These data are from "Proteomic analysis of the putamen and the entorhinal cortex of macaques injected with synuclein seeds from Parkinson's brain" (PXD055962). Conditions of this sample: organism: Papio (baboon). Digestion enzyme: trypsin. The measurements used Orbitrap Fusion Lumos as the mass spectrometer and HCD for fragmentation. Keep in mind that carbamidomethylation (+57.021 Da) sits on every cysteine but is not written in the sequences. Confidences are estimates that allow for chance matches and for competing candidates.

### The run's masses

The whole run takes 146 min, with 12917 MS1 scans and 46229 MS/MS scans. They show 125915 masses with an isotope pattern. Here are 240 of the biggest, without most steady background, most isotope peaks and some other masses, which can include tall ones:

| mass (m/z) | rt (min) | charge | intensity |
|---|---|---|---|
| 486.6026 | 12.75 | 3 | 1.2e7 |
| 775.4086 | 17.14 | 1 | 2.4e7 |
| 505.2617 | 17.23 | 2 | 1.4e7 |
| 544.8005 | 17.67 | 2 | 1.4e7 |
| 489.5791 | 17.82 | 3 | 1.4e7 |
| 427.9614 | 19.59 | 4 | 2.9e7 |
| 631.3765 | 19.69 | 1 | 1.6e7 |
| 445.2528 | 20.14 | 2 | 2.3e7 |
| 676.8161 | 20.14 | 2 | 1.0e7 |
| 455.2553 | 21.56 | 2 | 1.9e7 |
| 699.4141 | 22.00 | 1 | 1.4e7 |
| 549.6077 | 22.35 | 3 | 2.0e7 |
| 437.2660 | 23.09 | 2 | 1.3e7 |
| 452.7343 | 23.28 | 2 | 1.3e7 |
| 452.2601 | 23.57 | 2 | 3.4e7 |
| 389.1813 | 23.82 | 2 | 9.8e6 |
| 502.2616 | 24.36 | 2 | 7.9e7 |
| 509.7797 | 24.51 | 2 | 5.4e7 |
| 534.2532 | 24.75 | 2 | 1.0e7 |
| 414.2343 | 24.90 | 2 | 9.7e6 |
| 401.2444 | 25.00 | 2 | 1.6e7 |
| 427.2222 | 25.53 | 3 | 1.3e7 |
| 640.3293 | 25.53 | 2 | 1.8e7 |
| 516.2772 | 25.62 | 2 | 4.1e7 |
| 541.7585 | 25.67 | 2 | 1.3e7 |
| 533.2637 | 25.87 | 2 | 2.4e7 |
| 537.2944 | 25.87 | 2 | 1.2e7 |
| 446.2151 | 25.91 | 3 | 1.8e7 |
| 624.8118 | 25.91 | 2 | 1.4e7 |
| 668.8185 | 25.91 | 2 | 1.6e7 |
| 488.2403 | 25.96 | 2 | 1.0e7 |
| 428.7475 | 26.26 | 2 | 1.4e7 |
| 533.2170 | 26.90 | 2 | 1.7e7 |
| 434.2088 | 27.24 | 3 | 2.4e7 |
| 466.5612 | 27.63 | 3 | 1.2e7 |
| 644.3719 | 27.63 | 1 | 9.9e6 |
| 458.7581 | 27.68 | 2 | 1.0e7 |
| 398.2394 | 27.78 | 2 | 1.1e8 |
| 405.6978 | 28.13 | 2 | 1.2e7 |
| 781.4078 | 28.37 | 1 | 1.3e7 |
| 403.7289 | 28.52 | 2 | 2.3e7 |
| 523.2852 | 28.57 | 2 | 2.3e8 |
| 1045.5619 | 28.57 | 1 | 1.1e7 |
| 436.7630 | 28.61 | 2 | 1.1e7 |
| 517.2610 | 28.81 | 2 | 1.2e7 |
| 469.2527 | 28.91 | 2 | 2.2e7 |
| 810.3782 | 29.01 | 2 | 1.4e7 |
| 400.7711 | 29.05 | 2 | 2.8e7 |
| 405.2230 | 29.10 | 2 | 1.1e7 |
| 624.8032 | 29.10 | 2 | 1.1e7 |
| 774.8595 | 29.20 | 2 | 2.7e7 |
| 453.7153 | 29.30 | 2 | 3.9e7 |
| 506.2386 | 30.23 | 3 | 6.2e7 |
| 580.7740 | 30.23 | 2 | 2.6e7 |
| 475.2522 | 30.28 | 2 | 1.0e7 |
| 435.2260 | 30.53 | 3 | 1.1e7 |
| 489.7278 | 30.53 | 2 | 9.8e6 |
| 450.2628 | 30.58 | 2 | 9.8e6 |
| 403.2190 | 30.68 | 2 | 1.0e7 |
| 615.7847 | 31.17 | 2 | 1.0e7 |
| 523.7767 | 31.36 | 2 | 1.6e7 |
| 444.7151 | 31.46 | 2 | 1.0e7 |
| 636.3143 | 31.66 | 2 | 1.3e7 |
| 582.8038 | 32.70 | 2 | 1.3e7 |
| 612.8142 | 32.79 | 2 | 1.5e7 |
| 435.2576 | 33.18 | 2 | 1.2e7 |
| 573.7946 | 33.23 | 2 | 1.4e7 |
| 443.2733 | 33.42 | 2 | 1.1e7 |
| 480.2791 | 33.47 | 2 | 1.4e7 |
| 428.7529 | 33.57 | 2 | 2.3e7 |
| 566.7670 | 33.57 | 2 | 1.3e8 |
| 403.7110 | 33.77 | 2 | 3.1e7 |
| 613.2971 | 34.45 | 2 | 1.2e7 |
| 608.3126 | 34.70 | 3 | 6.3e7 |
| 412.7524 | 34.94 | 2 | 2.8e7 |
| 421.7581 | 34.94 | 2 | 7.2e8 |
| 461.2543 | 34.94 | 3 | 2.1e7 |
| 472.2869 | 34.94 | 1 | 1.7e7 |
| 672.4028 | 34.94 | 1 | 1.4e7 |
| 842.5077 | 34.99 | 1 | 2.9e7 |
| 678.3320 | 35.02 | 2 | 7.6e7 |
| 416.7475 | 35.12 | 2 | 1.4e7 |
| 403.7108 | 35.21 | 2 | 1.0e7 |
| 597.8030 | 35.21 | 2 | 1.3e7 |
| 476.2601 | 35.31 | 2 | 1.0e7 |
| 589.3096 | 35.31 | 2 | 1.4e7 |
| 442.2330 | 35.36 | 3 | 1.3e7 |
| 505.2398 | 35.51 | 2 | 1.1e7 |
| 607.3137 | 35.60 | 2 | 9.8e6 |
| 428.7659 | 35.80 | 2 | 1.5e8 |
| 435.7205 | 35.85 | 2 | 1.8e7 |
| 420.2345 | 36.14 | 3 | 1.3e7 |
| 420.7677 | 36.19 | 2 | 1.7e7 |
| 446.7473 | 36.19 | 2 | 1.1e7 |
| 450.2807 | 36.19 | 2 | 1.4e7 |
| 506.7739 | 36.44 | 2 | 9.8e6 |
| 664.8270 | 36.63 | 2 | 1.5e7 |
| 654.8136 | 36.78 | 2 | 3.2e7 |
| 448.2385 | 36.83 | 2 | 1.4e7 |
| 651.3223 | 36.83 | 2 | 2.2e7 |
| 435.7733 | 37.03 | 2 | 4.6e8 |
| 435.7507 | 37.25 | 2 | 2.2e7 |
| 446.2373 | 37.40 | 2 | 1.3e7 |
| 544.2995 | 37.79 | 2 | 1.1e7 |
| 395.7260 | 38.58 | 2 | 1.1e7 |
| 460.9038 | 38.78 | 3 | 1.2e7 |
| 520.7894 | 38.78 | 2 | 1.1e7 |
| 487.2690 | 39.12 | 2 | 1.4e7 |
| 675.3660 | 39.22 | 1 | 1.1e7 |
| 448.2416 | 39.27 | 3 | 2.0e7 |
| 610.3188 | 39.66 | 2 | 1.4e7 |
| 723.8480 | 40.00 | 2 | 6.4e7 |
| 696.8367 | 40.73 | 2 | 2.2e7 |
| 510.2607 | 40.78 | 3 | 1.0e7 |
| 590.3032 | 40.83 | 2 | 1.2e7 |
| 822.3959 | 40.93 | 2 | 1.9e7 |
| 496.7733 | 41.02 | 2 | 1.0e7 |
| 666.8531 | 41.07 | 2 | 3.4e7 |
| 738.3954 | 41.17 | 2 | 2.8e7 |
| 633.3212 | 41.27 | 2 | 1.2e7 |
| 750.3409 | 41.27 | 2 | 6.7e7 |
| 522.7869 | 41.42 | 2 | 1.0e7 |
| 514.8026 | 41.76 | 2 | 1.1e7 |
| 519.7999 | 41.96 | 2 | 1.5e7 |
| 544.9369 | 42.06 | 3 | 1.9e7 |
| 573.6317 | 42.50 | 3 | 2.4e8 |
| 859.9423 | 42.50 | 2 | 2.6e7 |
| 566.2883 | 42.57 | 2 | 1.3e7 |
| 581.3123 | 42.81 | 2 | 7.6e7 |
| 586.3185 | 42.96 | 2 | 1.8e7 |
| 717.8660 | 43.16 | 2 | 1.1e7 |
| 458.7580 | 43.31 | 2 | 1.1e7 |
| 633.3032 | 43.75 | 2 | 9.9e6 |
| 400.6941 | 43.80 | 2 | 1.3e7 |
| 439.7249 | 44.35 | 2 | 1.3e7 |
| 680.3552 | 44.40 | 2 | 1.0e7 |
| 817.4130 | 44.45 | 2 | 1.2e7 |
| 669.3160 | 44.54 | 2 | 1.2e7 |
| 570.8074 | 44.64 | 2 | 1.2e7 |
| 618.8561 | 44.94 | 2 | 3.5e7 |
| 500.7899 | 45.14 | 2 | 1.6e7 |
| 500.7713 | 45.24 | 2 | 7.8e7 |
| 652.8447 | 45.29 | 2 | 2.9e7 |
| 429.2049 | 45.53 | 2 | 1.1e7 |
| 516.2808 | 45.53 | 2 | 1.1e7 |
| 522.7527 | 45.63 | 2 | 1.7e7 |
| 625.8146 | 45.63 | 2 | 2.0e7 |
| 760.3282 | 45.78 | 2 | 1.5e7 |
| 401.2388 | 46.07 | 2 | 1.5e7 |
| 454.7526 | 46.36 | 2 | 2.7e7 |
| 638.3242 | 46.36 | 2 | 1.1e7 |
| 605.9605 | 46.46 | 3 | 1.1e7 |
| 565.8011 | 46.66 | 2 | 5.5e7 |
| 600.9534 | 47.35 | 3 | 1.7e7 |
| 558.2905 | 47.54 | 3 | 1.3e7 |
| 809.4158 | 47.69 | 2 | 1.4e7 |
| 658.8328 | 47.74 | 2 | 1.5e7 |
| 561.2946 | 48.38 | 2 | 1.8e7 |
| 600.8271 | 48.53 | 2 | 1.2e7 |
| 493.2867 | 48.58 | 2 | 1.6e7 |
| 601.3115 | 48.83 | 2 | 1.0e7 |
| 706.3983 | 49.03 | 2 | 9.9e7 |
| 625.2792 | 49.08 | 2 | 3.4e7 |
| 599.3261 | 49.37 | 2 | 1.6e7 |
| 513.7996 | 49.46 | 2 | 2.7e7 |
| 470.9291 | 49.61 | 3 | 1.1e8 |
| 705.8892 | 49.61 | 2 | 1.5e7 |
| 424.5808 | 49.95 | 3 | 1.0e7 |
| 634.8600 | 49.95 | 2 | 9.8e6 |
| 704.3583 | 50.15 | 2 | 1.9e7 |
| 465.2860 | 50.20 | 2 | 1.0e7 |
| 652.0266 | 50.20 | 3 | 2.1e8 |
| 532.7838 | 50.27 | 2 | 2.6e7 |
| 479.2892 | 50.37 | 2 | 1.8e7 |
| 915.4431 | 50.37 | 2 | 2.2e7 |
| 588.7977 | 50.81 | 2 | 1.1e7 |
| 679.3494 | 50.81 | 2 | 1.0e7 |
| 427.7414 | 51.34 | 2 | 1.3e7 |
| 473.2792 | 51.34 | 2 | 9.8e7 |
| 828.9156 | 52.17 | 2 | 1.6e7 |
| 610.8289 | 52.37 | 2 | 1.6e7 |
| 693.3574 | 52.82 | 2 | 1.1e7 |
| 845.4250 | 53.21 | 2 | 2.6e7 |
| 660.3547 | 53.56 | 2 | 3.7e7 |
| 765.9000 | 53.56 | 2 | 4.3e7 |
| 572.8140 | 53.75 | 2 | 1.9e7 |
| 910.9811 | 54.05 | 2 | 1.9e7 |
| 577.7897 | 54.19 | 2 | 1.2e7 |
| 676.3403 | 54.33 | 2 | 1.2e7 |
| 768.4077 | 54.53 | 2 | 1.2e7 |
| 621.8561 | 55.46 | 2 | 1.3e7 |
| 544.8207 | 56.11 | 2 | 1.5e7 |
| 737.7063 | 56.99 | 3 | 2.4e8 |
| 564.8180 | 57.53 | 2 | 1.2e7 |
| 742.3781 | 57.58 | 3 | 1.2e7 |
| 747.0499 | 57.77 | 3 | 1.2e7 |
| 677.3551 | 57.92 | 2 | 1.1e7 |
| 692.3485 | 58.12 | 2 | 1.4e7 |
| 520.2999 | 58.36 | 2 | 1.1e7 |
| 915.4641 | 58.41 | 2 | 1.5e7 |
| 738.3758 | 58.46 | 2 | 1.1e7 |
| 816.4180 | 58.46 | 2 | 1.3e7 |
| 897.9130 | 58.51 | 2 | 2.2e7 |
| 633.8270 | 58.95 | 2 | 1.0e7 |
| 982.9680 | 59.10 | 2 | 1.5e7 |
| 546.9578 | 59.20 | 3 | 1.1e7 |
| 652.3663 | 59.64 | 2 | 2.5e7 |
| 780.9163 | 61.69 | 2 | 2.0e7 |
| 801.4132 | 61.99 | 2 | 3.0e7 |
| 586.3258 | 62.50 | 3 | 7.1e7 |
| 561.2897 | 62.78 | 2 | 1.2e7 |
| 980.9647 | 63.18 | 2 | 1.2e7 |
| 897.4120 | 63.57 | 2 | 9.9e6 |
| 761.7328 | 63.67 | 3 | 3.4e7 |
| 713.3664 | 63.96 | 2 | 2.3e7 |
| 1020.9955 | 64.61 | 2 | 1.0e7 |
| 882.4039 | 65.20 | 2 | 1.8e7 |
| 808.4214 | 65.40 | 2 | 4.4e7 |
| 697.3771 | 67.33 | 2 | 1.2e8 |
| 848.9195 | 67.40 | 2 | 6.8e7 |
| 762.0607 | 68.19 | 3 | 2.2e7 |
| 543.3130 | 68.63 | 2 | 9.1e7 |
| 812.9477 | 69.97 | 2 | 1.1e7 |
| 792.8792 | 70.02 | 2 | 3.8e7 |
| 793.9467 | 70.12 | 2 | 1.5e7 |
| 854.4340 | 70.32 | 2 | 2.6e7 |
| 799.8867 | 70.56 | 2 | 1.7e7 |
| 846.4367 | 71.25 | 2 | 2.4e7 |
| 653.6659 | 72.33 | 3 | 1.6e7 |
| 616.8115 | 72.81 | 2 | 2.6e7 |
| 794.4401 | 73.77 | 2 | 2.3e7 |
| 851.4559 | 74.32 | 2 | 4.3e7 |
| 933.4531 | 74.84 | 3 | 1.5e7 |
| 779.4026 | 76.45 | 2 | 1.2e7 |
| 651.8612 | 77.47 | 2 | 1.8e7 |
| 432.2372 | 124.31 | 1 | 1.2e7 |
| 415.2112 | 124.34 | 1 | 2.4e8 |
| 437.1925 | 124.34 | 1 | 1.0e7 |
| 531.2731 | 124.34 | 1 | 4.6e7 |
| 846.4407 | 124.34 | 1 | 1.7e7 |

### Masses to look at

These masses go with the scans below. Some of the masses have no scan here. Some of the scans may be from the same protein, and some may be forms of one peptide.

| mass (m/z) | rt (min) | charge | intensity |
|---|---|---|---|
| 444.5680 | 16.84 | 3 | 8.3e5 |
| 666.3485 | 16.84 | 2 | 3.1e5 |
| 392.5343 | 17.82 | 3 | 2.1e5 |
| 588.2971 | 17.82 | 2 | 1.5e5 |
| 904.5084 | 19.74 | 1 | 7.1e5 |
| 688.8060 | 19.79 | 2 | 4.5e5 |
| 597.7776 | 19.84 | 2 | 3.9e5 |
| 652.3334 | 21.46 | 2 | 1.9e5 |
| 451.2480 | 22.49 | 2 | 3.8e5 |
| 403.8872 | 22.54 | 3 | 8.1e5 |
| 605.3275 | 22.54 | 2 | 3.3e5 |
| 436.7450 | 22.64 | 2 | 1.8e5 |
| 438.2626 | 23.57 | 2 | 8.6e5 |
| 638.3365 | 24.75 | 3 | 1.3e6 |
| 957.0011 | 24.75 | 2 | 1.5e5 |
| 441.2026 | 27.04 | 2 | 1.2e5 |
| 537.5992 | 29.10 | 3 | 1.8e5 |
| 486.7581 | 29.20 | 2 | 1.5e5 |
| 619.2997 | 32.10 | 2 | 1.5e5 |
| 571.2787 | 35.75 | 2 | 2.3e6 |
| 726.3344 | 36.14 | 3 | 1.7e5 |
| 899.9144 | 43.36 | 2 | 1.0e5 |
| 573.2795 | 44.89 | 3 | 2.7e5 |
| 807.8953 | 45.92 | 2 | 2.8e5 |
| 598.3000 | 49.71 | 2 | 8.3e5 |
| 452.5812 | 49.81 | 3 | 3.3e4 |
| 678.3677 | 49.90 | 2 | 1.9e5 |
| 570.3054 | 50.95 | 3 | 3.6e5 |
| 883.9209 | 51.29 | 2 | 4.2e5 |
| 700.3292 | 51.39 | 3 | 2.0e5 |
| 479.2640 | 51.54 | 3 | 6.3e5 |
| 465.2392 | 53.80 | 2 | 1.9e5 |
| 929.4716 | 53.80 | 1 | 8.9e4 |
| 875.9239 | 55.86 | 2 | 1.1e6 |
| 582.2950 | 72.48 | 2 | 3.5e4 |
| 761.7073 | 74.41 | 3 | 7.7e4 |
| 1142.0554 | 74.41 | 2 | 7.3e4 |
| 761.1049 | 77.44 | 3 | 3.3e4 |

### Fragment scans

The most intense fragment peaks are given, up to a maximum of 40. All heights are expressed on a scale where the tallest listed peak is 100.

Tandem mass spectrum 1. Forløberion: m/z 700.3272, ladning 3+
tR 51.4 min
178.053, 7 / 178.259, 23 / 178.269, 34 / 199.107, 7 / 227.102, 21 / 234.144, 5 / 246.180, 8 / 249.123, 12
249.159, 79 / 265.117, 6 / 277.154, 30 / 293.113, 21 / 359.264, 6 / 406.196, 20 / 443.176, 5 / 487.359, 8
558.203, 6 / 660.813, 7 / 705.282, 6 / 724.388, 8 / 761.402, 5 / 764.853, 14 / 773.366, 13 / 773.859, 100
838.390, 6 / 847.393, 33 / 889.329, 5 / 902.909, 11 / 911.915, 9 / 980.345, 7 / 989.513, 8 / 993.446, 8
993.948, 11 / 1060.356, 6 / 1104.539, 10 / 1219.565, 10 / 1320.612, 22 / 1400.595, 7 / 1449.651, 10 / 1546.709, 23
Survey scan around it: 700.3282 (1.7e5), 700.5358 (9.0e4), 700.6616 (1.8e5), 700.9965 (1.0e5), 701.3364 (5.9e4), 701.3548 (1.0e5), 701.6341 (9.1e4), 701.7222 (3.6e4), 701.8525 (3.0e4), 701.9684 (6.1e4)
Peaks accounted for:
773.859: y13++
249.159: a2
847.393: y14++
277.154: b2
1546.709: y13
1320.612: y11
293.113: YE internal
227.102: PE internal
406.196: b3
764.853: y13-H2O++
993.948: y16++ isotope
902.909: y15-H2O++
1219.565: y10
1104.539: y9
1449.651: y12
911.915: y15++
487.359: y4
246.180: y2
993.446: y16++
989.513: y8
199.107: PE-CO internal
660.813: y11++
359.264: y3
838.390: y14-H2O++
558.203: PETDD internal
265.117: YE-CO internal
443.176: PETD internal
Candidate: IYEFPETDDEEEN[Deamidated]KLVK (highly likely)

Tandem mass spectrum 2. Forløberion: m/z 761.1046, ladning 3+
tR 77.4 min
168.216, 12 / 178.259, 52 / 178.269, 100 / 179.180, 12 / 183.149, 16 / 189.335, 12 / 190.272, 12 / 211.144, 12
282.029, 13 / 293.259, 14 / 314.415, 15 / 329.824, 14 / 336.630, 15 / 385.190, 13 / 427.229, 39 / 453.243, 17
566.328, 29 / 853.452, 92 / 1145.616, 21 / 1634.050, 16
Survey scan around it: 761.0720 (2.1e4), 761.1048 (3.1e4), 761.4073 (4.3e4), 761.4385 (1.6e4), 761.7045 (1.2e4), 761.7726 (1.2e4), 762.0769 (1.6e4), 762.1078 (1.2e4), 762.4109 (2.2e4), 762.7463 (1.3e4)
Peaks accounted for:
853.452: y9
427.229: y9++
Candidate: QALPPAQAGALLLALPPASPSAAR (about even)

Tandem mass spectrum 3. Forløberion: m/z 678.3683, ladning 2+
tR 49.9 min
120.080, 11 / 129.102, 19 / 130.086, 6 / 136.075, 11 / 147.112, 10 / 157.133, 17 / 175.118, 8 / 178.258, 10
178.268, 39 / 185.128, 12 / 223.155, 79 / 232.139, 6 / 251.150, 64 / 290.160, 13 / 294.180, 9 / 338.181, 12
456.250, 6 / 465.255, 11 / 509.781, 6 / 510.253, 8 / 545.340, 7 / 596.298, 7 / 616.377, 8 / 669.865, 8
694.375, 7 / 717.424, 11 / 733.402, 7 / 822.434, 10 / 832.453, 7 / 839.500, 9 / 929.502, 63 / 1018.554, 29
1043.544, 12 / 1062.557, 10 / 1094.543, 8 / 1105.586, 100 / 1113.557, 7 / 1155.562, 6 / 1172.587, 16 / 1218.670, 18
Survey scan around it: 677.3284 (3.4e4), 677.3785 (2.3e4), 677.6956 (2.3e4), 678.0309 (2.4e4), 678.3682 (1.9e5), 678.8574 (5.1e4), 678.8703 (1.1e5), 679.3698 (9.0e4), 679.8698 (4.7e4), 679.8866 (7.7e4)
Peaks accounted for:
1105.586: y10
223.155: a2
251.150: b2
1018.554: y9
129.102: y1-H2O
1218.670: y11
157.133: AL-CO internal
185.128: AL internal
338.181: b3
120.080: imm F
822.434: y7
1062.557: b10
147.112: y1
294.180: y2
510.253: y4
694.375: y6
733.402: b7
130.086: y1-NH3
509.781: y9++
Candidate: HISPVQALSEFK (almost certain)

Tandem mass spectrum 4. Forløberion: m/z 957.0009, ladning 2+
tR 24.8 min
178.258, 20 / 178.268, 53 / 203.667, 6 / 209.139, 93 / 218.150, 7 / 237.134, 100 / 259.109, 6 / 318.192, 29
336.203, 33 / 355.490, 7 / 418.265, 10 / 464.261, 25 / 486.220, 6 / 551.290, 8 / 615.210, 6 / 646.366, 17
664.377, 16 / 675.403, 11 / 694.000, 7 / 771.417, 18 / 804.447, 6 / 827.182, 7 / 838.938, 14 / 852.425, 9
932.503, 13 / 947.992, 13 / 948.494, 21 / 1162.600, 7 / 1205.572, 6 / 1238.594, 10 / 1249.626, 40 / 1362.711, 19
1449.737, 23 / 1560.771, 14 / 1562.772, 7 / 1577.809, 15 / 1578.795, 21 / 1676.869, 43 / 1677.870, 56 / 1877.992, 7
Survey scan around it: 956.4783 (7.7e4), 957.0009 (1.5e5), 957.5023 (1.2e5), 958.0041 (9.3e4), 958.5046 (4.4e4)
Peaks accounted for:
237.134: b2
209.139: a2
1677.870: y15 isotope
1676.869: y15
1249.626: y11
336.203: b3
318.192: b3-H2O
464.261: b4
1449.737: y13
948.494: prec-NH3++
1362.711: y12
646.366: b6-H2O
664.377: b6
1577.809: y14
838.938: y15++
1560.771: y14-NH3
932.503: y8
947.992: prec-H2O++
675.403: y6
1238.594: b11
418.265: y4
551.290: b5
1162.600: y10
218.150: y2
804.447: y7
Candidate: HVVQSISTEQEKETVAK (almost certain)

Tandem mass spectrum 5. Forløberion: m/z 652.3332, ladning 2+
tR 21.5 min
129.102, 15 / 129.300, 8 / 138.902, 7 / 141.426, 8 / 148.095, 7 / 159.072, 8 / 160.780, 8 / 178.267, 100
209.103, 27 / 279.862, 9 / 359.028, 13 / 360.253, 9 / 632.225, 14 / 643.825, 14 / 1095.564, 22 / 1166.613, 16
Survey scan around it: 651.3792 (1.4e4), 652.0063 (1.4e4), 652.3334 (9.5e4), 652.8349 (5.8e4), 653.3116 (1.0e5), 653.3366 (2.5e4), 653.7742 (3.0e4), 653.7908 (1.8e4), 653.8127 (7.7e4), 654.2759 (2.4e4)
Peaks accounted for:
209.103: b2
1095.564: y9
1166.613: y10
643.825: prec-NH3++
Candidate: HATRHQAPTER (about even)

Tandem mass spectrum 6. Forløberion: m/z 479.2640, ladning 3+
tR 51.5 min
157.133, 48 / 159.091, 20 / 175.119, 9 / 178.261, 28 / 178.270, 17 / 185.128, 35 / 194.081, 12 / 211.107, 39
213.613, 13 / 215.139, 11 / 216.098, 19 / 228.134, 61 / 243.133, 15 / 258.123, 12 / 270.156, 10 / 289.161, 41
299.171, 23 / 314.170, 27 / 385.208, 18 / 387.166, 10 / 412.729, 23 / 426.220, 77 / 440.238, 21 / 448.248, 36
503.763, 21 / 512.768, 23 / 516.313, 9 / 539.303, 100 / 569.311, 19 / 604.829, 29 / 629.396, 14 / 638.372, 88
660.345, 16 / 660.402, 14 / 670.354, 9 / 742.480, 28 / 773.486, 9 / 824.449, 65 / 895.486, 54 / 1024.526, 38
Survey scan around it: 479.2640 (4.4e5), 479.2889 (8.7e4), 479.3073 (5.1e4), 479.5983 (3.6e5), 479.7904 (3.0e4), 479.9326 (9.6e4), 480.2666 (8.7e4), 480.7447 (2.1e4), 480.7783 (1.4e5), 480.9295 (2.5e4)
Peaks accounted for:
539.303: y5
638.372: y6
426.220: y4
824.449: y7
228.134: b2
895.486: y8
157.133: AL-CO internal
289.161: y3
211.107: b2-NH3
1024.526: y9
448.248: y8++
185.128: AL internal
604.829: y11++
314.170: ALE internal
299.171: b3
512.768: y9++
412.729: y7++
503.763: y9-H2O++
159.091: imm W
569.311: y10++
385.208: ALEA internal
660.345: y12-NH3++
243.133: LE internal
213.613: y4++
258.123: AW internal
215.139: LE-CO internal
270.156: y5++
387.166: EAW internal
175.119: y1
Candidate: VQALEAWVIHGGR (almost certain)

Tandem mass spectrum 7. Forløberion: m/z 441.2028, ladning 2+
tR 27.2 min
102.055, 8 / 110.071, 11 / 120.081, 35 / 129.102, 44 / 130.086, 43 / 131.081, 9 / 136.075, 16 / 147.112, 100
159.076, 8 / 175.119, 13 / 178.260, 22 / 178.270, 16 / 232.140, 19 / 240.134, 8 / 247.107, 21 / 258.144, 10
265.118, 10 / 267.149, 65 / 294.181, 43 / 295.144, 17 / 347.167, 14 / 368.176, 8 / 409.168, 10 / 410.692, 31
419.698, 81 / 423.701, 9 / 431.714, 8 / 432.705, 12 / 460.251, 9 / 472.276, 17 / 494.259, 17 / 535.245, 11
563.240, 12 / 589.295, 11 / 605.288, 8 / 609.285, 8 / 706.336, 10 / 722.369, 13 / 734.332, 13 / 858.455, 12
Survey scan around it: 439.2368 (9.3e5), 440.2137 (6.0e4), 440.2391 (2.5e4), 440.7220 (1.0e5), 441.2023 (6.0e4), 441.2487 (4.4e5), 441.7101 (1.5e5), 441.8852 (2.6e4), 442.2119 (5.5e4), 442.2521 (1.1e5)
Peaks accounted for:
232.140: y2
136.075: imm Y
347.167: y3
175.119: y1
535.245: b4
589.295: y5
265.118: a2
460.251: y4
102.055: a1
Candidate: EYEIDGR (highly likely)

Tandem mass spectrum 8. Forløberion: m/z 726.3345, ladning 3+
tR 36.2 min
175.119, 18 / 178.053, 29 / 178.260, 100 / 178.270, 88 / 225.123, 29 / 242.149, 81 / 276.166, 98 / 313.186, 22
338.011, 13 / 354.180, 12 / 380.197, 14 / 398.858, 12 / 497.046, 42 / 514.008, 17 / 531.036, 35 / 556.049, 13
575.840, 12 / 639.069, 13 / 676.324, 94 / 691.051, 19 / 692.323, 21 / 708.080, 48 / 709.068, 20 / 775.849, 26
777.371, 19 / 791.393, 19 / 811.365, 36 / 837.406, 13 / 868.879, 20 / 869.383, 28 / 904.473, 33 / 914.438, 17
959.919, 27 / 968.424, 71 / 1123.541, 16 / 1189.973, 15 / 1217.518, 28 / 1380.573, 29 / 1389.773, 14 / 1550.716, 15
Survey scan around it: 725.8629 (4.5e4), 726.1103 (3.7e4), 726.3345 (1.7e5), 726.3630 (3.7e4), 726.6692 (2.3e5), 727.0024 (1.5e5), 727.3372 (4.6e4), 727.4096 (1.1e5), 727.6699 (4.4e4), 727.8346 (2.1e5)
Peaks accounted for:
276.166: y2
676.324: y6
242.149: b2
968.424: y17++
811.365: y14++
225.123: b2-NH3
1380.573: y11
869.383: y15++ isotope
1217.518: y10
959.919: y17-NH3++
775.849: y13++
313.186: b3
868.879: y15++
777.371: y7
175.119: y1
914.438: y8
Candidate: LQAQDAGIYE[Methyl]CHTPSTDTR (highly likely)

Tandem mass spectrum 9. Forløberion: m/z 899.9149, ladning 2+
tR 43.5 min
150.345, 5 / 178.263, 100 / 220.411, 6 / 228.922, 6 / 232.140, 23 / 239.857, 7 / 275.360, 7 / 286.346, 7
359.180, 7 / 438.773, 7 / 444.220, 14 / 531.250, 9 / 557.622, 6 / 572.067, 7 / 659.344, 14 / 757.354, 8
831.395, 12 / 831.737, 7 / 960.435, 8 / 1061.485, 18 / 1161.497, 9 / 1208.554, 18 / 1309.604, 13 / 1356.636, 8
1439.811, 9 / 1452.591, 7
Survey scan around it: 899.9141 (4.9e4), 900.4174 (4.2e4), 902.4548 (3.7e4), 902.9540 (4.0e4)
Peaks accounted for:
232.140: y2
1061.485: y10
1208.554: y11
444.220: y4
659.344: y6
1309.604: y12
831.395: y8
531.250: y5
757.354: y14++
960.435: y9
Candidate: AVDGFTFTEGDKSPDGR (almost certain)

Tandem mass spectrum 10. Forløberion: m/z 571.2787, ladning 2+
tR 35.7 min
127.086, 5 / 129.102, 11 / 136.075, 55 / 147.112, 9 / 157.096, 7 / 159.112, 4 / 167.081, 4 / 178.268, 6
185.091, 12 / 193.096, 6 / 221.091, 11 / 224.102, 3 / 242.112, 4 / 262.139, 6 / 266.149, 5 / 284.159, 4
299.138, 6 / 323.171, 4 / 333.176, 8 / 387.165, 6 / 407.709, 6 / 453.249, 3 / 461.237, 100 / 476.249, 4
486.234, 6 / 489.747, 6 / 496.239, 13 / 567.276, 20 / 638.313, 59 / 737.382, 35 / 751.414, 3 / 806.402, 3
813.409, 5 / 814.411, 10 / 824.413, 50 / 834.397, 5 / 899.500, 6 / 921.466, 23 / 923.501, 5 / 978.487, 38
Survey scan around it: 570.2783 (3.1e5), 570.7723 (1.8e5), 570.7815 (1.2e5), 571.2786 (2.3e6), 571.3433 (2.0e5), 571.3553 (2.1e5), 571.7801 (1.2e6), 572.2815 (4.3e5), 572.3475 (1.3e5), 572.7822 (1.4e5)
Peaks accounted for:
461.237: y9++
638.313: y6
136.075: imm Y
824.413: y8
978.487: y10
737.382: y7
921.466: y9
567.276: y5
496.239: y4
185.091: PS internal
129.102: y1-H2O
221.091: b2
147.112: y1
333.176: y3
157.096: PS-CO internal
262.139: y2
193.096: a2
486.234: b5-H2O
387.165: b4-H2O
489.747: y10++
266.149: PSV-H2O internal
284.159: PSV internal
167.081: PS-H2O internal
242.112: GPS internal
224.102: GPS-H2O internal
806.402: y8-H2O
Candidate: YGPSVAAYADK (almost certain)

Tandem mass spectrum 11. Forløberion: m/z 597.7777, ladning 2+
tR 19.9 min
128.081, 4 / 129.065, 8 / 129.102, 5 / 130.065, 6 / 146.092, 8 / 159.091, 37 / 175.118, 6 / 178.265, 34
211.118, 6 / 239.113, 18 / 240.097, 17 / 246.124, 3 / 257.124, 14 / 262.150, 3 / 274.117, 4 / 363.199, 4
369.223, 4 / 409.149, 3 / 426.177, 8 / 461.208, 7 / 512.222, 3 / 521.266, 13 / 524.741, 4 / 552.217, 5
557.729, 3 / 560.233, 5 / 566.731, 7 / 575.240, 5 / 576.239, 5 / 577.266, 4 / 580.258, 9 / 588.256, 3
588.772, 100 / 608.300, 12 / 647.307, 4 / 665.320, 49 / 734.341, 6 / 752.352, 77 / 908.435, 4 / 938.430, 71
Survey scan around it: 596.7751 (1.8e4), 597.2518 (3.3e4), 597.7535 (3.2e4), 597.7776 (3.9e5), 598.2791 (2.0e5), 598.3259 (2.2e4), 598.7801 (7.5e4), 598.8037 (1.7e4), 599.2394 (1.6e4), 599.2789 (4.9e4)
Peaks accounted for:
588.772: prec-H2O++
752.352: y8
938.430: y9
665.320: y7
159.091: imm W
239.113: b2-H2O
240.097: b2-NH3
257.124: b2
521.266: y5
608.300: y6
426.177: b3-NH3
461.208: y9-NH3++
175.118: y1
734.341: y8-H2O
524.741: y10-H2O++
274.117: WS internal
363.199: y3
647.307: y7-H2O
246.124: WS-CO internal
512.222: b4-H2O
262.150: y2
Candidate: QQWSGSGTTSR (almost certain)

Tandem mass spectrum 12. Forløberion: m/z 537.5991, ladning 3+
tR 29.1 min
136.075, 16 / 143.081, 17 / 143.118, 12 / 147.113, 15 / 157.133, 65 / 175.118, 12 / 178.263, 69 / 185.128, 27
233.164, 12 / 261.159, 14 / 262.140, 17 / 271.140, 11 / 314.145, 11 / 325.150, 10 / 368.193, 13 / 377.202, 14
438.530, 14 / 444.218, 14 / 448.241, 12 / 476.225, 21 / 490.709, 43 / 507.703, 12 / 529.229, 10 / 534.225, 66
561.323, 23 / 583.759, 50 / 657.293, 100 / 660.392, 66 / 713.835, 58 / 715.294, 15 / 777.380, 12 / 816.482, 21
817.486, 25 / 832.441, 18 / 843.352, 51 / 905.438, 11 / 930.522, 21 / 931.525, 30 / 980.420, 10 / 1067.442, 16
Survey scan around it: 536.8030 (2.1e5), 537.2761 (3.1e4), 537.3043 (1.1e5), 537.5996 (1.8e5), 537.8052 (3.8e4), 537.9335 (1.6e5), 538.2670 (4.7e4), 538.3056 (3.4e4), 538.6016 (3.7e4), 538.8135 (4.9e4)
Peaks accounted for:
657.293: y12++
534.225: y10++
157.133: a2
713.835: y13++
843.352: y8
583.759: y11++
490.709: y9++
185.128: b2
476.225: y13+++
1067.442: y10
715.294: y6
438.530: y12+++
261.159: IF internal
175.118: y1
233.164: IF-CO internal
529.229: y4
Candidate: ALIFVSHGAGEHCGR (almost certain)
Likely interfering peptide: AANGVVLATEK [z=2] - b2 143.081, y1 147.113, b4 314.145, y3 377.202, y4 448.241, y5 561.323, y6 660.392, y8 816.482, y9 930.522

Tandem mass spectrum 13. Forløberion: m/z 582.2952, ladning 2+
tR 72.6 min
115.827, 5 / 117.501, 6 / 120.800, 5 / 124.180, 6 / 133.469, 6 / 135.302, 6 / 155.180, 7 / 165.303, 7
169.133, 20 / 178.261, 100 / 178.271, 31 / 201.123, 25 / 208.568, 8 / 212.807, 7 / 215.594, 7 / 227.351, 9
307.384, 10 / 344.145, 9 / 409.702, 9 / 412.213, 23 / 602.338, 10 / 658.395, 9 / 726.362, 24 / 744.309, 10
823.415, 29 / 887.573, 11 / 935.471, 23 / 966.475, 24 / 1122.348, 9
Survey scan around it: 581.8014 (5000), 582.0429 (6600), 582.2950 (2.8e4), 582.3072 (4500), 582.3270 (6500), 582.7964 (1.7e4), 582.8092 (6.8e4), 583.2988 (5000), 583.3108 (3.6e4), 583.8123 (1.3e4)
Peaks accounted for:
201.123: a2
935.471: y7
602.338: y4
344.145: b3
Candidate: DIDAFWLQR (highly likely)

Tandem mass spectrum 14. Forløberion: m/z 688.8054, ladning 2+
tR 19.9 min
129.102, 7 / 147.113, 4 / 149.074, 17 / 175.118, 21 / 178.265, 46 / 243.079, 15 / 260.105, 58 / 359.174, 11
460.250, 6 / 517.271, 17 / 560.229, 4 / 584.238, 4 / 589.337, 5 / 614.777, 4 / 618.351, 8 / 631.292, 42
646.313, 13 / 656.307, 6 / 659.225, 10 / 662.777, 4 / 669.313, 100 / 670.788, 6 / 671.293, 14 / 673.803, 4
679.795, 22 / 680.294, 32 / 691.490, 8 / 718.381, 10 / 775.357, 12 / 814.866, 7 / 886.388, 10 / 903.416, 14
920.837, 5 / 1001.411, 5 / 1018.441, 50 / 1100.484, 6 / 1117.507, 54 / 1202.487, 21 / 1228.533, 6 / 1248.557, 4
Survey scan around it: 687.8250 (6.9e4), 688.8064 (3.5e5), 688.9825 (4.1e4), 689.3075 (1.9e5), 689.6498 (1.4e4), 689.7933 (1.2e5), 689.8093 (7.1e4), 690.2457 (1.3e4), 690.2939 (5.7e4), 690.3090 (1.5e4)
Peaks accounted for:
260.105: b2
1117.507: y10
1018.441: y9
680.294: prec-NH3++
679.795: prec-H2O++
517.271: y5
243.079: b2-NH3
903.416: y8
646.313: y6
775.357: y7
359.174: b3
886.388: y8-NH3
129.102: y1-H2O
460.250: y4
1100.484: y10-NH3
1228.533: y11-NH3
1001.411: y9-NH3
147.113: y1
614.777: y11-NH3++
Candidate: MQVDQEEGGQQK (almost certain)

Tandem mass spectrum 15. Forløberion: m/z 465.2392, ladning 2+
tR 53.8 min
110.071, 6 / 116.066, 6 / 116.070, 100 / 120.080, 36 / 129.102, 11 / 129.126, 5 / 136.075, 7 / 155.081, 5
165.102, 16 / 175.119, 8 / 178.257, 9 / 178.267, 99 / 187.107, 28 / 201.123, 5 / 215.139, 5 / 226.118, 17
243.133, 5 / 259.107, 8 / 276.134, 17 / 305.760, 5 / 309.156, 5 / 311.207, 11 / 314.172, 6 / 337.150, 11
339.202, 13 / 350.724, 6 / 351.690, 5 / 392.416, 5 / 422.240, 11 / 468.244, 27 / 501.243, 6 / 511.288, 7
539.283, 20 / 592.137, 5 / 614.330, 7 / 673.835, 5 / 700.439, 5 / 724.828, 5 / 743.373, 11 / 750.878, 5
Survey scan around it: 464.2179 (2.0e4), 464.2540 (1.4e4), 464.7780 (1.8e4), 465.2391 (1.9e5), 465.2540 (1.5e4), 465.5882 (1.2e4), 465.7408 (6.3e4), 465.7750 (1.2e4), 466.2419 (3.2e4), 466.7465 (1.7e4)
Peaks accounted for:
116.070: y1
120.080: imm F
187.107: y2
468.244: PGALE internal
539.283: y6-H2O
226.118: QP internal
276.134: b2
339.202: PGAL internal
743.373: b7
259.107: b2-NH3
614.330: b6
501.243: b5
314.172: ALE internal
155.081: PG internal
215.139: LE-CO internal
243.133: LE internal
Candidate: FQPGALEAP (almost certain)

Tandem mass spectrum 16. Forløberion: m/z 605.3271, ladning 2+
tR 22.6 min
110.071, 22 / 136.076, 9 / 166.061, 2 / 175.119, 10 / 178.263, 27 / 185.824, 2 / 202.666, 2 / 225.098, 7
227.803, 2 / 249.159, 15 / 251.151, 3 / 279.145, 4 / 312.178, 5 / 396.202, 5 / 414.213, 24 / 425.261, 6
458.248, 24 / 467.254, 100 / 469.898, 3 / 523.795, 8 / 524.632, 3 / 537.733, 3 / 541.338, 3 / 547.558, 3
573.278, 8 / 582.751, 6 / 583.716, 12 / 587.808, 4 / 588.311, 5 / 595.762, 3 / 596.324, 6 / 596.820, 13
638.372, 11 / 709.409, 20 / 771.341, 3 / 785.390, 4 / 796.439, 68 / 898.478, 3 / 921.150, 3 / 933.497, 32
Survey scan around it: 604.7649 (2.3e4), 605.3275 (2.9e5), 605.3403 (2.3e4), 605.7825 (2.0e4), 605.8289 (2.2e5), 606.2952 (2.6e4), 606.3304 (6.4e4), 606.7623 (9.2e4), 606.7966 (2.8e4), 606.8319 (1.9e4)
Peaks accounted for:
467.254: y8++
796.439: y7
933.497: y8
458.248: y8-H2O++
414.213: b3
110.071: imm H
709.409: y6
249.159: a2
638.372: y5
175.119: y1
136.076: imm Y
523.795: y9++
225.098: HS internal
425.261: y3
596.324: prec-H2O++
312.178: y2
396.202: b3-H2O
785.390: b7
251.151: IH internal
898.478: b8
Candidate: YIHSANVLHR (almost certain)

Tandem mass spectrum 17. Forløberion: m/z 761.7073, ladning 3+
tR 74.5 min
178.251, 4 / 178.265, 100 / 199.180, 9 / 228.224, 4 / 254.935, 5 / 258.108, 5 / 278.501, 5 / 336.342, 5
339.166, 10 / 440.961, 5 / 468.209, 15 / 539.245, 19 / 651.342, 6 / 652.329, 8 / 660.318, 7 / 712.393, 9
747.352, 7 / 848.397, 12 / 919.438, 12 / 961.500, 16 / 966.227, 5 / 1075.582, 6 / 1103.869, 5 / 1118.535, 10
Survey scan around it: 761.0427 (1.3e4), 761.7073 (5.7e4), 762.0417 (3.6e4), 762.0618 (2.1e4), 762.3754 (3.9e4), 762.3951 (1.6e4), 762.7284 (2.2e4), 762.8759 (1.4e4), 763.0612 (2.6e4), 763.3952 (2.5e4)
Peaks accounted for:
539.245: b5
468.209: b4
919.438: y9
848.397: y8
339.166: b3
1118.535: y11
652.329: b6
747.352: y7
660.318: y6
Candidate: [Gln->pyro-Glu]-QVQEAIAGISNAAQATSPTDEAK (highly likely)

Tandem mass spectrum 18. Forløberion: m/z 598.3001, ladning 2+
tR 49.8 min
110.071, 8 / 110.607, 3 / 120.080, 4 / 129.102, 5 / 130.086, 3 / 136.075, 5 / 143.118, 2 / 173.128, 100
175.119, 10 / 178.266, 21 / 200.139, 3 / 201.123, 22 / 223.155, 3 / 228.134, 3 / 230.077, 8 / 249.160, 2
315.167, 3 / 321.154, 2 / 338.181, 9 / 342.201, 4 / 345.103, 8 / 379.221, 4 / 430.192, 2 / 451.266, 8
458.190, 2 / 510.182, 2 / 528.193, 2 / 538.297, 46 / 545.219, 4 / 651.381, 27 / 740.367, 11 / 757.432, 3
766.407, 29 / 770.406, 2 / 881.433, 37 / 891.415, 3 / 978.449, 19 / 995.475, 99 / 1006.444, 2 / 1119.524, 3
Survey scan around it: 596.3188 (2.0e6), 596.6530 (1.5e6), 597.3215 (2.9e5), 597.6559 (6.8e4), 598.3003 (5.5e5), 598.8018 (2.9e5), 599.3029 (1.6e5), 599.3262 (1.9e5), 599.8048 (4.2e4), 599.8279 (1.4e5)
Peaks accounted for:
173.128: a2
995.475: y10
881.433: y9
766.407: y8
201.123: b2
978.449: y10-NH3
230.077: ND internal
129.102: y1-H2O
120.080: imm F
130.086: y1-NH3
228.134: LN internal
200.139: LN-CO internal
315.167: b3
430.192: b4
Candidate: SLNDAVFASGSK (highly likely)

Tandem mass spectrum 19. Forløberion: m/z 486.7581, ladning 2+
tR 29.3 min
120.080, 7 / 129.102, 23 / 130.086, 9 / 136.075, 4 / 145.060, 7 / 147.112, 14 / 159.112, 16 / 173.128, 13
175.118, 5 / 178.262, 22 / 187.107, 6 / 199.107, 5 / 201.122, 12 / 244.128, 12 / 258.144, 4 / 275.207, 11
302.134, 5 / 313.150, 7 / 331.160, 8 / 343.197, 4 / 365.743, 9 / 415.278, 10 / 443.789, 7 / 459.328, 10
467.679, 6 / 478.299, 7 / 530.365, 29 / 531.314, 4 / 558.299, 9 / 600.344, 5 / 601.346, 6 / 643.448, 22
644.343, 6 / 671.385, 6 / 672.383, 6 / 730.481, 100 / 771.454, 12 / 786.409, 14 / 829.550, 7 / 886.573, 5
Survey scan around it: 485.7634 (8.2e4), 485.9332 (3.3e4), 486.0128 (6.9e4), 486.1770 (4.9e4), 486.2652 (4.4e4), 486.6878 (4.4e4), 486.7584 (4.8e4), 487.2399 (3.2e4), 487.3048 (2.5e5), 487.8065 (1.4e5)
Peaks accounted for:
159.112: a2
786.409: y8
558.299: y6
187.107: b2
671.385: y7
302.134: b3
175.118: y1
Candidate: SVDLGSPAAR (highly likely)
Likely interfering peptide: SGVSLAALKK [z=2] - b2 145.060, y1 147.112, b3 244.128, y2 275.207, b4 331.160, y4 459.328, y5 530.365, y6 643.448, y7 730.481, y8 829.550, y9 886.573

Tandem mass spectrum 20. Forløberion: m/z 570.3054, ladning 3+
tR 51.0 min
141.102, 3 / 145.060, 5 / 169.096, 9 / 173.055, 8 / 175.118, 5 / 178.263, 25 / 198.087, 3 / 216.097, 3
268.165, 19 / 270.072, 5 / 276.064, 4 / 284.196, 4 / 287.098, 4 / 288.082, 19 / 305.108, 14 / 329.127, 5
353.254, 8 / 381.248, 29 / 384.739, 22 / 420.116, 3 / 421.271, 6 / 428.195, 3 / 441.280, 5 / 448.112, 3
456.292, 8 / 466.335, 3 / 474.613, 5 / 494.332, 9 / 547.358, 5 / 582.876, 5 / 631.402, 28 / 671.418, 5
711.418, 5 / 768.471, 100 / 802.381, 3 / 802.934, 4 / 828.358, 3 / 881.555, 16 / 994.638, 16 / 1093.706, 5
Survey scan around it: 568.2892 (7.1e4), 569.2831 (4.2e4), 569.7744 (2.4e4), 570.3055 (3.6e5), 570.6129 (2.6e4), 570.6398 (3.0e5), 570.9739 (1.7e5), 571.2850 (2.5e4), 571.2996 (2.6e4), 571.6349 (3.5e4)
Peaks accounted for:
768.471: y7
381.248: PAVL internal
631.402: y12++
384.739: y7++
288.082: b3
268.165: PAV internal
881.555: y8
994.638: y9
494.332: PAVLI internal
169.096: PA internal
456.292: y4
173.055: b2
582.876: y11++
270.072: b3-H2O
671.418: y6
145.060: a2
711.418: y13++
441.280: y8++
547.358: y10++
474.613: y13+++
329.127: CPA internal
1093.706: y10
175.118: y1
276.064: DC internal
284.196: AVL internal
141.102: PA-CO internal
448.112: b4
420.116: a4
828.358: b8
428.195: CPAV internal
Candidate: DGDCPAVLIPSKPLAR (almost certain)

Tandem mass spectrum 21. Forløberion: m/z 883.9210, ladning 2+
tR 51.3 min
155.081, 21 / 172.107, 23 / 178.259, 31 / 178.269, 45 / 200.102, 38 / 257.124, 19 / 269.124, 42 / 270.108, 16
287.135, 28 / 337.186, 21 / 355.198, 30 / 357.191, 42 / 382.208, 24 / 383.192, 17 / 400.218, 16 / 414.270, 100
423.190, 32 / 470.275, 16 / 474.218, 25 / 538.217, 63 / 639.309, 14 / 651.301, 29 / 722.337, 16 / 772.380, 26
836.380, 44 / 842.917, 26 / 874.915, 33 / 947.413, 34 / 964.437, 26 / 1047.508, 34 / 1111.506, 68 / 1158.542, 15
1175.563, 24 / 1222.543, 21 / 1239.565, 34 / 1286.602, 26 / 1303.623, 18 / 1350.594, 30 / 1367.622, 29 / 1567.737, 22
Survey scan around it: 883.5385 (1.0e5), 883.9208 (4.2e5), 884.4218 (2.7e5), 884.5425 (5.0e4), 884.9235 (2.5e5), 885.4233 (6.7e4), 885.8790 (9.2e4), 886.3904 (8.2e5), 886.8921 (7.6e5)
Peaks accounted for:
1111.506: y9
538.217: y4
836.380: y7
269.124: b3-H2O
200.102: b2
1239.565: y10
1047.508: y9-CH4SO
947.413: y8-NH3
874.915: prec-H2O++
423.190: y3
1350.594: y11-NH3
1367.622: y11
651.301: y5
287.135: b3
964.437: y8
772.380: y7-CH4SO
474.218: y4-CH4SO
1175.563: y10-CH4SO
382.208: b4-H2O
172.107: a2
1567.737: y13
1222.543: y10-NH3
257.124: QQ internal
1303.623: y11-CH4SO
383.192: b4-NH3
722.337: y6
270.108: b3-NH3
400.218: b4
639.309: b6-NH3
Candidate: QASIQQFQNAIDM[Oxidation]EK (almost certain)

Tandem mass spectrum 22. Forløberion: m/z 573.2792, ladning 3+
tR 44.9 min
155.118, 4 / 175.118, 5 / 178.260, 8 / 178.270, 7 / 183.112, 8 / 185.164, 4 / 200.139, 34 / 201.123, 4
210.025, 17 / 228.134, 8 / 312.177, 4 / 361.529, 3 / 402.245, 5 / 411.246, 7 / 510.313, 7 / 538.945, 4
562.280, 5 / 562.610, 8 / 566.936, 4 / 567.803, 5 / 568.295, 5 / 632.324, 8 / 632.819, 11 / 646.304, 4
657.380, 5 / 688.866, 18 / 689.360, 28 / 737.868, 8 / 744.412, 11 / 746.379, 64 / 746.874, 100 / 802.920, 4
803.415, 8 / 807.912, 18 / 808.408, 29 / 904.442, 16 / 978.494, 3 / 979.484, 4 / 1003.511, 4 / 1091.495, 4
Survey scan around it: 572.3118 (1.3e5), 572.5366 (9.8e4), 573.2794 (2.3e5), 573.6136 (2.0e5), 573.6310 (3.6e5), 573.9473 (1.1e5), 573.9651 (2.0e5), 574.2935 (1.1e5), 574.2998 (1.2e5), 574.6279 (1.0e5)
Peaks accounted for:
904.442: y7
744.412: y6
411.246: y3
510.313: y4
175.118: y1
657.380: y5
312.177: y2
1003.511: y8
646.304: y10++
Candidate: QGLQCQVCSFVVHR (highly likely)

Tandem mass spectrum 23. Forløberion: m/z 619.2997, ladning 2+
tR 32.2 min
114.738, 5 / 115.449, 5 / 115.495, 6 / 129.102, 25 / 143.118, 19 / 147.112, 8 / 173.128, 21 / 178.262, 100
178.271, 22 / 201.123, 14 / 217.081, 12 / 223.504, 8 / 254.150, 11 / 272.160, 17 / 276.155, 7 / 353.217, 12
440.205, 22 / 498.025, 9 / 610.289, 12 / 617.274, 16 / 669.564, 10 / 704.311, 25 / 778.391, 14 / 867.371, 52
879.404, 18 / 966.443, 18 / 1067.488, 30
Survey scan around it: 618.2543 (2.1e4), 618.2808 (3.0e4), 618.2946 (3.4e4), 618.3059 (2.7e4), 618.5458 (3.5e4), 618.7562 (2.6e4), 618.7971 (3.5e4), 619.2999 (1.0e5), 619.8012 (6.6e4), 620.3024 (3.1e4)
Peaks accounted for:
867.371: y7
1067.488: y9
704.311: y6
129.102: y1-H2O
173.128: VT-CO internal
143.118: a2
966.443: y8
272.160: b3
617.274: y5
201.123: VT internal
353.217: b4-H2O
610.289: prec-H2O++
254.150: b3-H2O
147.112: y1
276.155: y2
Candidate: AVTVYSPEDEK (almost certain)

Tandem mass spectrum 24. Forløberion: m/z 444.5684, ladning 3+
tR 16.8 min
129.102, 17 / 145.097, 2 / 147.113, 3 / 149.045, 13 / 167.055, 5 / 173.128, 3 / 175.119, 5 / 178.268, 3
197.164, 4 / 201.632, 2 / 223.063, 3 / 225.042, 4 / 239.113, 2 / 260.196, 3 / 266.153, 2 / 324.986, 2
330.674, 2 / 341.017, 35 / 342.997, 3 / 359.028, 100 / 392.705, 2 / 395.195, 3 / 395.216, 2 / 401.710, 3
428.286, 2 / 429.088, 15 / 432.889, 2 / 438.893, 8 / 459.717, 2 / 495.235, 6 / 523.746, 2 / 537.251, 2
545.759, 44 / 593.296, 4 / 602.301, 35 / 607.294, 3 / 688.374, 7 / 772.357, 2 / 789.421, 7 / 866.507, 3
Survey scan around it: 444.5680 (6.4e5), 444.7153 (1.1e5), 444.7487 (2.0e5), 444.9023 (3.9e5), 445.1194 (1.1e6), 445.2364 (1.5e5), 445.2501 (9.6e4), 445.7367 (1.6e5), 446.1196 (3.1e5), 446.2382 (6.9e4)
Peaks accounted for:
545.759: y9++
602.301: y10++
438.893: prec-NH3+++
495.235: y8++
175.119: y1
593.296: y10-H2O++
395.195: y6++
201.632: y3++
330.674: y5++
459.717: y7++
537.251: y9-NH3++
266.153: y4++
772.357: y6-NH3
Candidate: KLTAEEEEARR (almost certain)

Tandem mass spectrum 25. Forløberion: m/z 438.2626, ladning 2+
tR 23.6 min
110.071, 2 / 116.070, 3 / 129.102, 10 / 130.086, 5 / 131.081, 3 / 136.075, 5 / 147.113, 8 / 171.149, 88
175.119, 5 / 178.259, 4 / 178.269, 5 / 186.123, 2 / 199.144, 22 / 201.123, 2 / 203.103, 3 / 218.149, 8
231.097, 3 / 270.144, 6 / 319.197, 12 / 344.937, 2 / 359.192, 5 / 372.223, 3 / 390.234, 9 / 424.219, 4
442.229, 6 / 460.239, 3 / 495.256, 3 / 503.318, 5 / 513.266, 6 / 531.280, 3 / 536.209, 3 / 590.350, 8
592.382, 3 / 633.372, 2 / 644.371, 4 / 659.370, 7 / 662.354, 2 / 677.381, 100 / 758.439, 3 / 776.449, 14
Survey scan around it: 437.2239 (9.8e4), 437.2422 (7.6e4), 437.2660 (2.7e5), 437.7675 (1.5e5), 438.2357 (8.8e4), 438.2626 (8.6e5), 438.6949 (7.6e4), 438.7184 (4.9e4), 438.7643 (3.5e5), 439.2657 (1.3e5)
Peaks accounted for:
677.381: y7
171.149: a2
199.144: b2
776.449: y8
319.197: y3
129.102: y1-H2O
390.234: y4
590.350: y6
147.113: y1
218.149: y2
659.370: y7-H2O
503.318: y5
359.192: SSLA internal
130.086: y1-NH3
758.439: y8-H2O
372.223: y4-H2O
201.123: y2-NH3
Candidate: VVSSLATAK (almost certain)

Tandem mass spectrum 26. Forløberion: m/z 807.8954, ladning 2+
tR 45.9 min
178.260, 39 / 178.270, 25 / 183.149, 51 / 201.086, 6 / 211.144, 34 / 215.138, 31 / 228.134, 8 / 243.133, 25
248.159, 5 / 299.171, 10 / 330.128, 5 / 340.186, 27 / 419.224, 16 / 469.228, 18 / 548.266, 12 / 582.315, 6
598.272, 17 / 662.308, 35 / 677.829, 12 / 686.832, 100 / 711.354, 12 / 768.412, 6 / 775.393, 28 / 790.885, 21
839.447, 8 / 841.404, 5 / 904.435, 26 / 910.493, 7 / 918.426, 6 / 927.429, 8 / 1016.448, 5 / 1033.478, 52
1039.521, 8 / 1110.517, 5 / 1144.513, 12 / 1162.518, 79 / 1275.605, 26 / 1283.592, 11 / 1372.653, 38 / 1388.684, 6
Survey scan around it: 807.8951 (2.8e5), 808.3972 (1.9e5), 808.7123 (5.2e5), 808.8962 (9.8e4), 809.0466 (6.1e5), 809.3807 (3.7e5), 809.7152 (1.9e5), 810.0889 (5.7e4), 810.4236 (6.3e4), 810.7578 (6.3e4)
Peaks accounted for:
686.832: y12++
1162.518: y10
1033.478: y9
183.149: PL-CO internal
1372.653: y12
662.308: y6
211.144: PL internal
215.138: a2
775.393: y7
340.186: b3
904.435: y8
1275.605: y11
243.133: b2
469.228: EPLE internal
598.272: PLEEE internal
419.224: y4
1144.513: y10-H2O
711.354: b6
548.266: y5
677.829: y12-H2O++
228.134: IN internal
582.315: b5
248.159: y2
1016.448: y9-NH3
Candidate: LEPLEEEINEGNTK (almost certain)
Likely interfering peptide: AEEAGIGDTPSLEDEAAGHVTQAR [z=3] - b2 201.086, b3 330.128, y7 768.412, y8 839.447, y10 1039.521, y12 1283.592

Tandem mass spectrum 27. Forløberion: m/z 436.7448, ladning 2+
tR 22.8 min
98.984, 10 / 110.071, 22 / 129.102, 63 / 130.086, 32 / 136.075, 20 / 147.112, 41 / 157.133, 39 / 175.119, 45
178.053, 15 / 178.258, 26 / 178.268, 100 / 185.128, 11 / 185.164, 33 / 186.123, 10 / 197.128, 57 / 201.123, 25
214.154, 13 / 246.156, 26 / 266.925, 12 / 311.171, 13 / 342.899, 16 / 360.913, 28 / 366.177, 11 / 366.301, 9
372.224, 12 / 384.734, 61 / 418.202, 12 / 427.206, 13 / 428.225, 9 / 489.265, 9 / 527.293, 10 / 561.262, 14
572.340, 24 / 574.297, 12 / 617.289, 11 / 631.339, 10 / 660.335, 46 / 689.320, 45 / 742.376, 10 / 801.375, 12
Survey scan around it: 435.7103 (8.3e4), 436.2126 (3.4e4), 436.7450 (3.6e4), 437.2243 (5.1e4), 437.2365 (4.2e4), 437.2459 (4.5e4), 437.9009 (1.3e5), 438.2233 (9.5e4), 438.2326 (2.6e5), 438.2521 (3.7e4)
Peaks accounted for: none
Candidate: no confident match

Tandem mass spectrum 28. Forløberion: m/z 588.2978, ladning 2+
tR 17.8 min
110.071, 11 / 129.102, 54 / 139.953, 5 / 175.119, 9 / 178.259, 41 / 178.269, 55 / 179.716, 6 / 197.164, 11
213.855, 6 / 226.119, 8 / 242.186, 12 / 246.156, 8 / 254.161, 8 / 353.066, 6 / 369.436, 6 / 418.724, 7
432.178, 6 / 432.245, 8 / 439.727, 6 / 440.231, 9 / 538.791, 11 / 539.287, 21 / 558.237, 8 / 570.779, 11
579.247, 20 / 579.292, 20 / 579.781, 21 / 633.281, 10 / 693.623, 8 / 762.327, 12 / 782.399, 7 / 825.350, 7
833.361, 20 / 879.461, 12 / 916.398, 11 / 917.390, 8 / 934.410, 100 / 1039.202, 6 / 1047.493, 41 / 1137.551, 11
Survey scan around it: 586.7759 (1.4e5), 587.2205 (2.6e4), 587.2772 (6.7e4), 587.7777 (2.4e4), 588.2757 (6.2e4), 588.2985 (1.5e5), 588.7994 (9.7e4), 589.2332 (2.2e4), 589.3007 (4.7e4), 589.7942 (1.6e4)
Peaks accounted for:
934.410: y8
1047.493: y9
579.781: prec-NH3++
579.292: prec-H2O++
833.361: y7
762.327: y6
242.186: b2
916.398: y8-H2O
633.281: y5
175.119: y1
246.156: y2
917.390: y8-NH3
Candidate: KLTAEEEEAR (almost certain)

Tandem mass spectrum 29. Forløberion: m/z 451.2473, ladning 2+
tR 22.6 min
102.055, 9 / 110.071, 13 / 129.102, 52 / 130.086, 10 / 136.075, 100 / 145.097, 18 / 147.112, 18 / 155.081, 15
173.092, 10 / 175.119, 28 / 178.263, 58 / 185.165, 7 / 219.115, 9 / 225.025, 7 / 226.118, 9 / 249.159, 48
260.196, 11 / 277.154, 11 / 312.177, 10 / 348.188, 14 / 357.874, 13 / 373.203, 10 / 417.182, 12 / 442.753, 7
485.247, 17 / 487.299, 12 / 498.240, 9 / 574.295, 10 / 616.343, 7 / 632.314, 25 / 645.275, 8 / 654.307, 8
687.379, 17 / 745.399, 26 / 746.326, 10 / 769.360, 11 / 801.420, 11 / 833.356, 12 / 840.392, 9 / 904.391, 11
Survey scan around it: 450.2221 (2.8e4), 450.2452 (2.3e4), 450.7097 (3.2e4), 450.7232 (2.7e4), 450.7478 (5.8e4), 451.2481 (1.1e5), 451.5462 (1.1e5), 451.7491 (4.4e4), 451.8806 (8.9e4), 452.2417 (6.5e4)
Peaks accounted for:
129.102: a2
745.399: y7
632.314: y6
147.112: y1
485.247: y5
348.188: y4
110.071: imm H
373.203: y7++
130.086: y1-NH3
Candidate: GVLFHSGGK (almost certain)
Likely interfering peptide: YLATASTM[Oxidation]DHAR [z=3] - y1 175.119, b2 277.154, y4 498.240, y5 645.275, y6 746.326, y7 833.356, y8 904.391

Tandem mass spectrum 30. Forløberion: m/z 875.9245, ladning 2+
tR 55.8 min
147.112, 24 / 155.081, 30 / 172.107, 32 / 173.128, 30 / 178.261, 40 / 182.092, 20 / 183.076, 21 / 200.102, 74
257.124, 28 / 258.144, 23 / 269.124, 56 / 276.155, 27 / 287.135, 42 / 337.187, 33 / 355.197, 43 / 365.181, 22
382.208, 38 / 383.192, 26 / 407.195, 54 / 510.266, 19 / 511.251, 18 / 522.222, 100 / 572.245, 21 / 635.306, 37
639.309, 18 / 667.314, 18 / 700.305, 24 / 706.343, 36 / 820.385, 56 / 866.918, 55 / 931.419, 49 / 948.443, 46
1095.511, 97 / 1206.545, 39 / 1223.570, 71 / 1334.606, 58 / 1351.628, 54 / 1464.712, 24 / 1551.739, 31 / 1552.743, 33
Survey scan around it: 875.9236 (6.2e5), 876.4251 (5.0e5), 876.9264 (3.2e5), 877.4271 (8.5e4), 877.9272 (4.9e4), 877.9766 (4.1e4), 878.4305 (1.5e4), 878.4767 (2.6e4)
Relative to scan 21, this peptide measures about 15.99 Da lighter. Shared peaks include that scan's b2 and b3. Moved by the same mass: scan 21's y3 to 407.195, y4 to 522.222, y5 to 635.306, y6 to 706.343, y7 to 820.385.
Peaks accounted for:
522.222: y4
1095.511: y9
200.102: b2
1223.570: y10
1334.606: y11-NH3
269.124: b3-H2O
820.385: y7
866.918: prec-H2O++
1351.628: y11
407.195: y3
931.419: y8-NH3
948.443: y8
287.135: b3
1206.545: y10-NH3
382.208: b4-H2O
635.306: y5
706.343: y6
1552.743: y13 isotope
172.107: a2
1551.739: y13
257.124: QQ internal
276.155: y2
383.192: b4-NH3
147.112: y1
1464.712: y12
258.144: y2-H2O
183.076: b2-NH3
182.092: b2-H2O
510.266: b5-H2O
639.309: b6-NH3
511.251: b5-NH3
667.314: y11-H2O++
Candidate: QASIQQFQNAIDMEK (almost certain)

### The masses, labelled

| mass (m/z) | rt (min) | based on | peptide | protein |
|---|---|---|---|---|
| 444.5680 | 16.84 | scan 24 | KLTAEEEEARR | SLC8A2 |
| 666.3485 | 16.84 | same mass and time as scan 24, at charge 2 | KLTAEEEEARR | SLC8A2 |
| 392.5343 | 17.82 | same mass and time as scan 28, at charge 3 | KLTAEEEEAR | SLC8A2 |
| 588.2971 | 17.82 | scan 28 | KLTAEEEEAR | SLC8A2 |
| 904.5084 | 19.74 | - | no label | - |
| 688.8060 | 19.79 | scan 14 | MQVDQEEGGQQK | HSPA4L |
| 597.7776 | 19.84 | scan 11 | QQWSGSGTTSR | CD38 |
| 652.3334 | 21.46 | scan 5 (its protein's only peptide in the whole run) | HATRHQAPTER (uncertain) | KAT7, if the peptide is right (rests on one peptide) |
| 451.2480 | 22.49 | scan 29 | GVLFHSGGK | PAFAH1B1 |
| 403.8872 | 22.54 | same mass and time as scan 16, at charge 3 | YIHSANVLHR | MAPK1 |
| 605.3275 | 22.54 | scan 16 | YIHSANVLHR | MAPK1 |
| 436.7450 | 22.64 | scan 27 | no label | - |
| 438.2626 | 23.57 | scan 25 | VVSSLATAK | DCLK1 |
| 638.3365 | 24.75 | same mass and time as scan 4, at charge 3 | HVVQSISTEQEKETVAK | ATP5PB |
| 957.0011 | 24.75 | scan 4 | HVVQSISTEQEKETVAK | ATP5PB |
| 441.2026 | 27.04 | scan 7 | EYEIDGR | DLG4 |
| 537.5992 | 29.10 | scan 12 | ALIFVSHGAGEHCGR | MGLL |
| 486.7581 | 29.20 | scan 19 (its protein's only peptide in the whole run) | SVDLGSPAAR | NHERF2 (rests on one peptide) |
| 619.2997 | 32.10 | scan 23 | AVTVYSPEDEK | KIAA0513 (A0A8I5R1M9) |
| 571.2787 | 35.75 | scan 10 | YGPSVAAYADK | ATP5PB |
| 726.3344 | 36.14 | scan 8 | LQAQDAGIYE[Methyl]CHTPSTDTR | IGSF8 |
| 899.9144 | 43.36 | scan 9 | AVDGFTFTEGDKSPDGR | NCAM2 |
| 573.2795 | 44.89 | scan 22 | QGLQCQVCSFVVHR | PRKCG |
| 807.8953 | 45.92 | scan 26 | LEPLEEEINEGNTK | NECAB1 |
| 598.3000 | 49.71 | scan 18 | SLNDAVFASGSK | C2orf92 |
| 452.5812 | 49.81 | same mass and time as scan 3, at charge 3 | HISPVQALSEFK | CTNNA2 |
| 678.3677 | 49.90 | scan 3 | HISPVQALSEFK | CTNNA2 |
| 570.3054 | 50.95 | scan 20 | DGDCPAVLIPSKPLAR | SLC44A2 |
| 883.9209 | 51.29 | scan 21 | QASIQQFQNAIDM[Oxidation]EK | ATP5PB |
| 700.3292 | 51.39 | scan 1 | IYEFPETDDEEEN[Deamidated]KLVK | SEPTIN7 |
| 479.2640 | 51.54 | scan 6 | VQALEAWVIHGGR | CD38 |
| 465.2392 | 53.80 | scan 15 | FQPGALEAP | MAPK3 |
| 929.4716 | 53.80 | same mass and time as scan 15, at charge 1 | FQPGALEAP | MAPK3 |
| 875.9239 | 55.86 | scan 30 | QASIQQFQNAIDMEK | ATP5PB |
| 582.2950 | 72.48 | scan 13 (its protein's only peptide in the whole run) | DIDAFWLQR | SNRNP200 (rests on one peptide) |
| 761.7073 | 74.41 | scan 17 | [Gln->pyro-Glu]-QVQEAIAGISNAAQATSPTDEAK | CTNNA2 |
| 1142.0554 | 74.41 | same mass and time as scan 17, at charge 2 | [Gln->pyro-Glu]-QVQEAIAGISNAAQATSPTDEAK | CTNNA2 |
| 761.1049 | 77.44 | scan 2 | QALPPAQAGALLLALPPASPSAAR (uncertain) | IRGQ, if the peptide is right |

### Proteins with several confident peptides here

- Scans 3 and 17: 2 peptides of Catenin alpha-2 (CTNNA2, A0A2I3M703, Papio anubis). These scans cover residues 246-268 and 937-948 of its 953 residues.
- Scans 4, 10, 21 and 30: 3 peptides of ATP synthase subunit b (ATP5PB, A0A096N2L0, Papio anubis). These scans cover residues 116-126, 140-154 and 222-238 of its 256 residues.
- Scans 6 and 11: 2 peptides of ADP-ribosyl cyclase/cyclic ADP-ribose hydrolase 1 (CD38, A0A8I5R0M0, Papio anubis). These scans cover residues 49-59 and 236-248 of its 301 residues.
- Scans 24 and 28: 2 peptides of Solute carrier family 8 member A2 (SLC8A2, A0A0A0MXD4, Papio anubis). These scans cover residues 795-805 of its 1082 residues.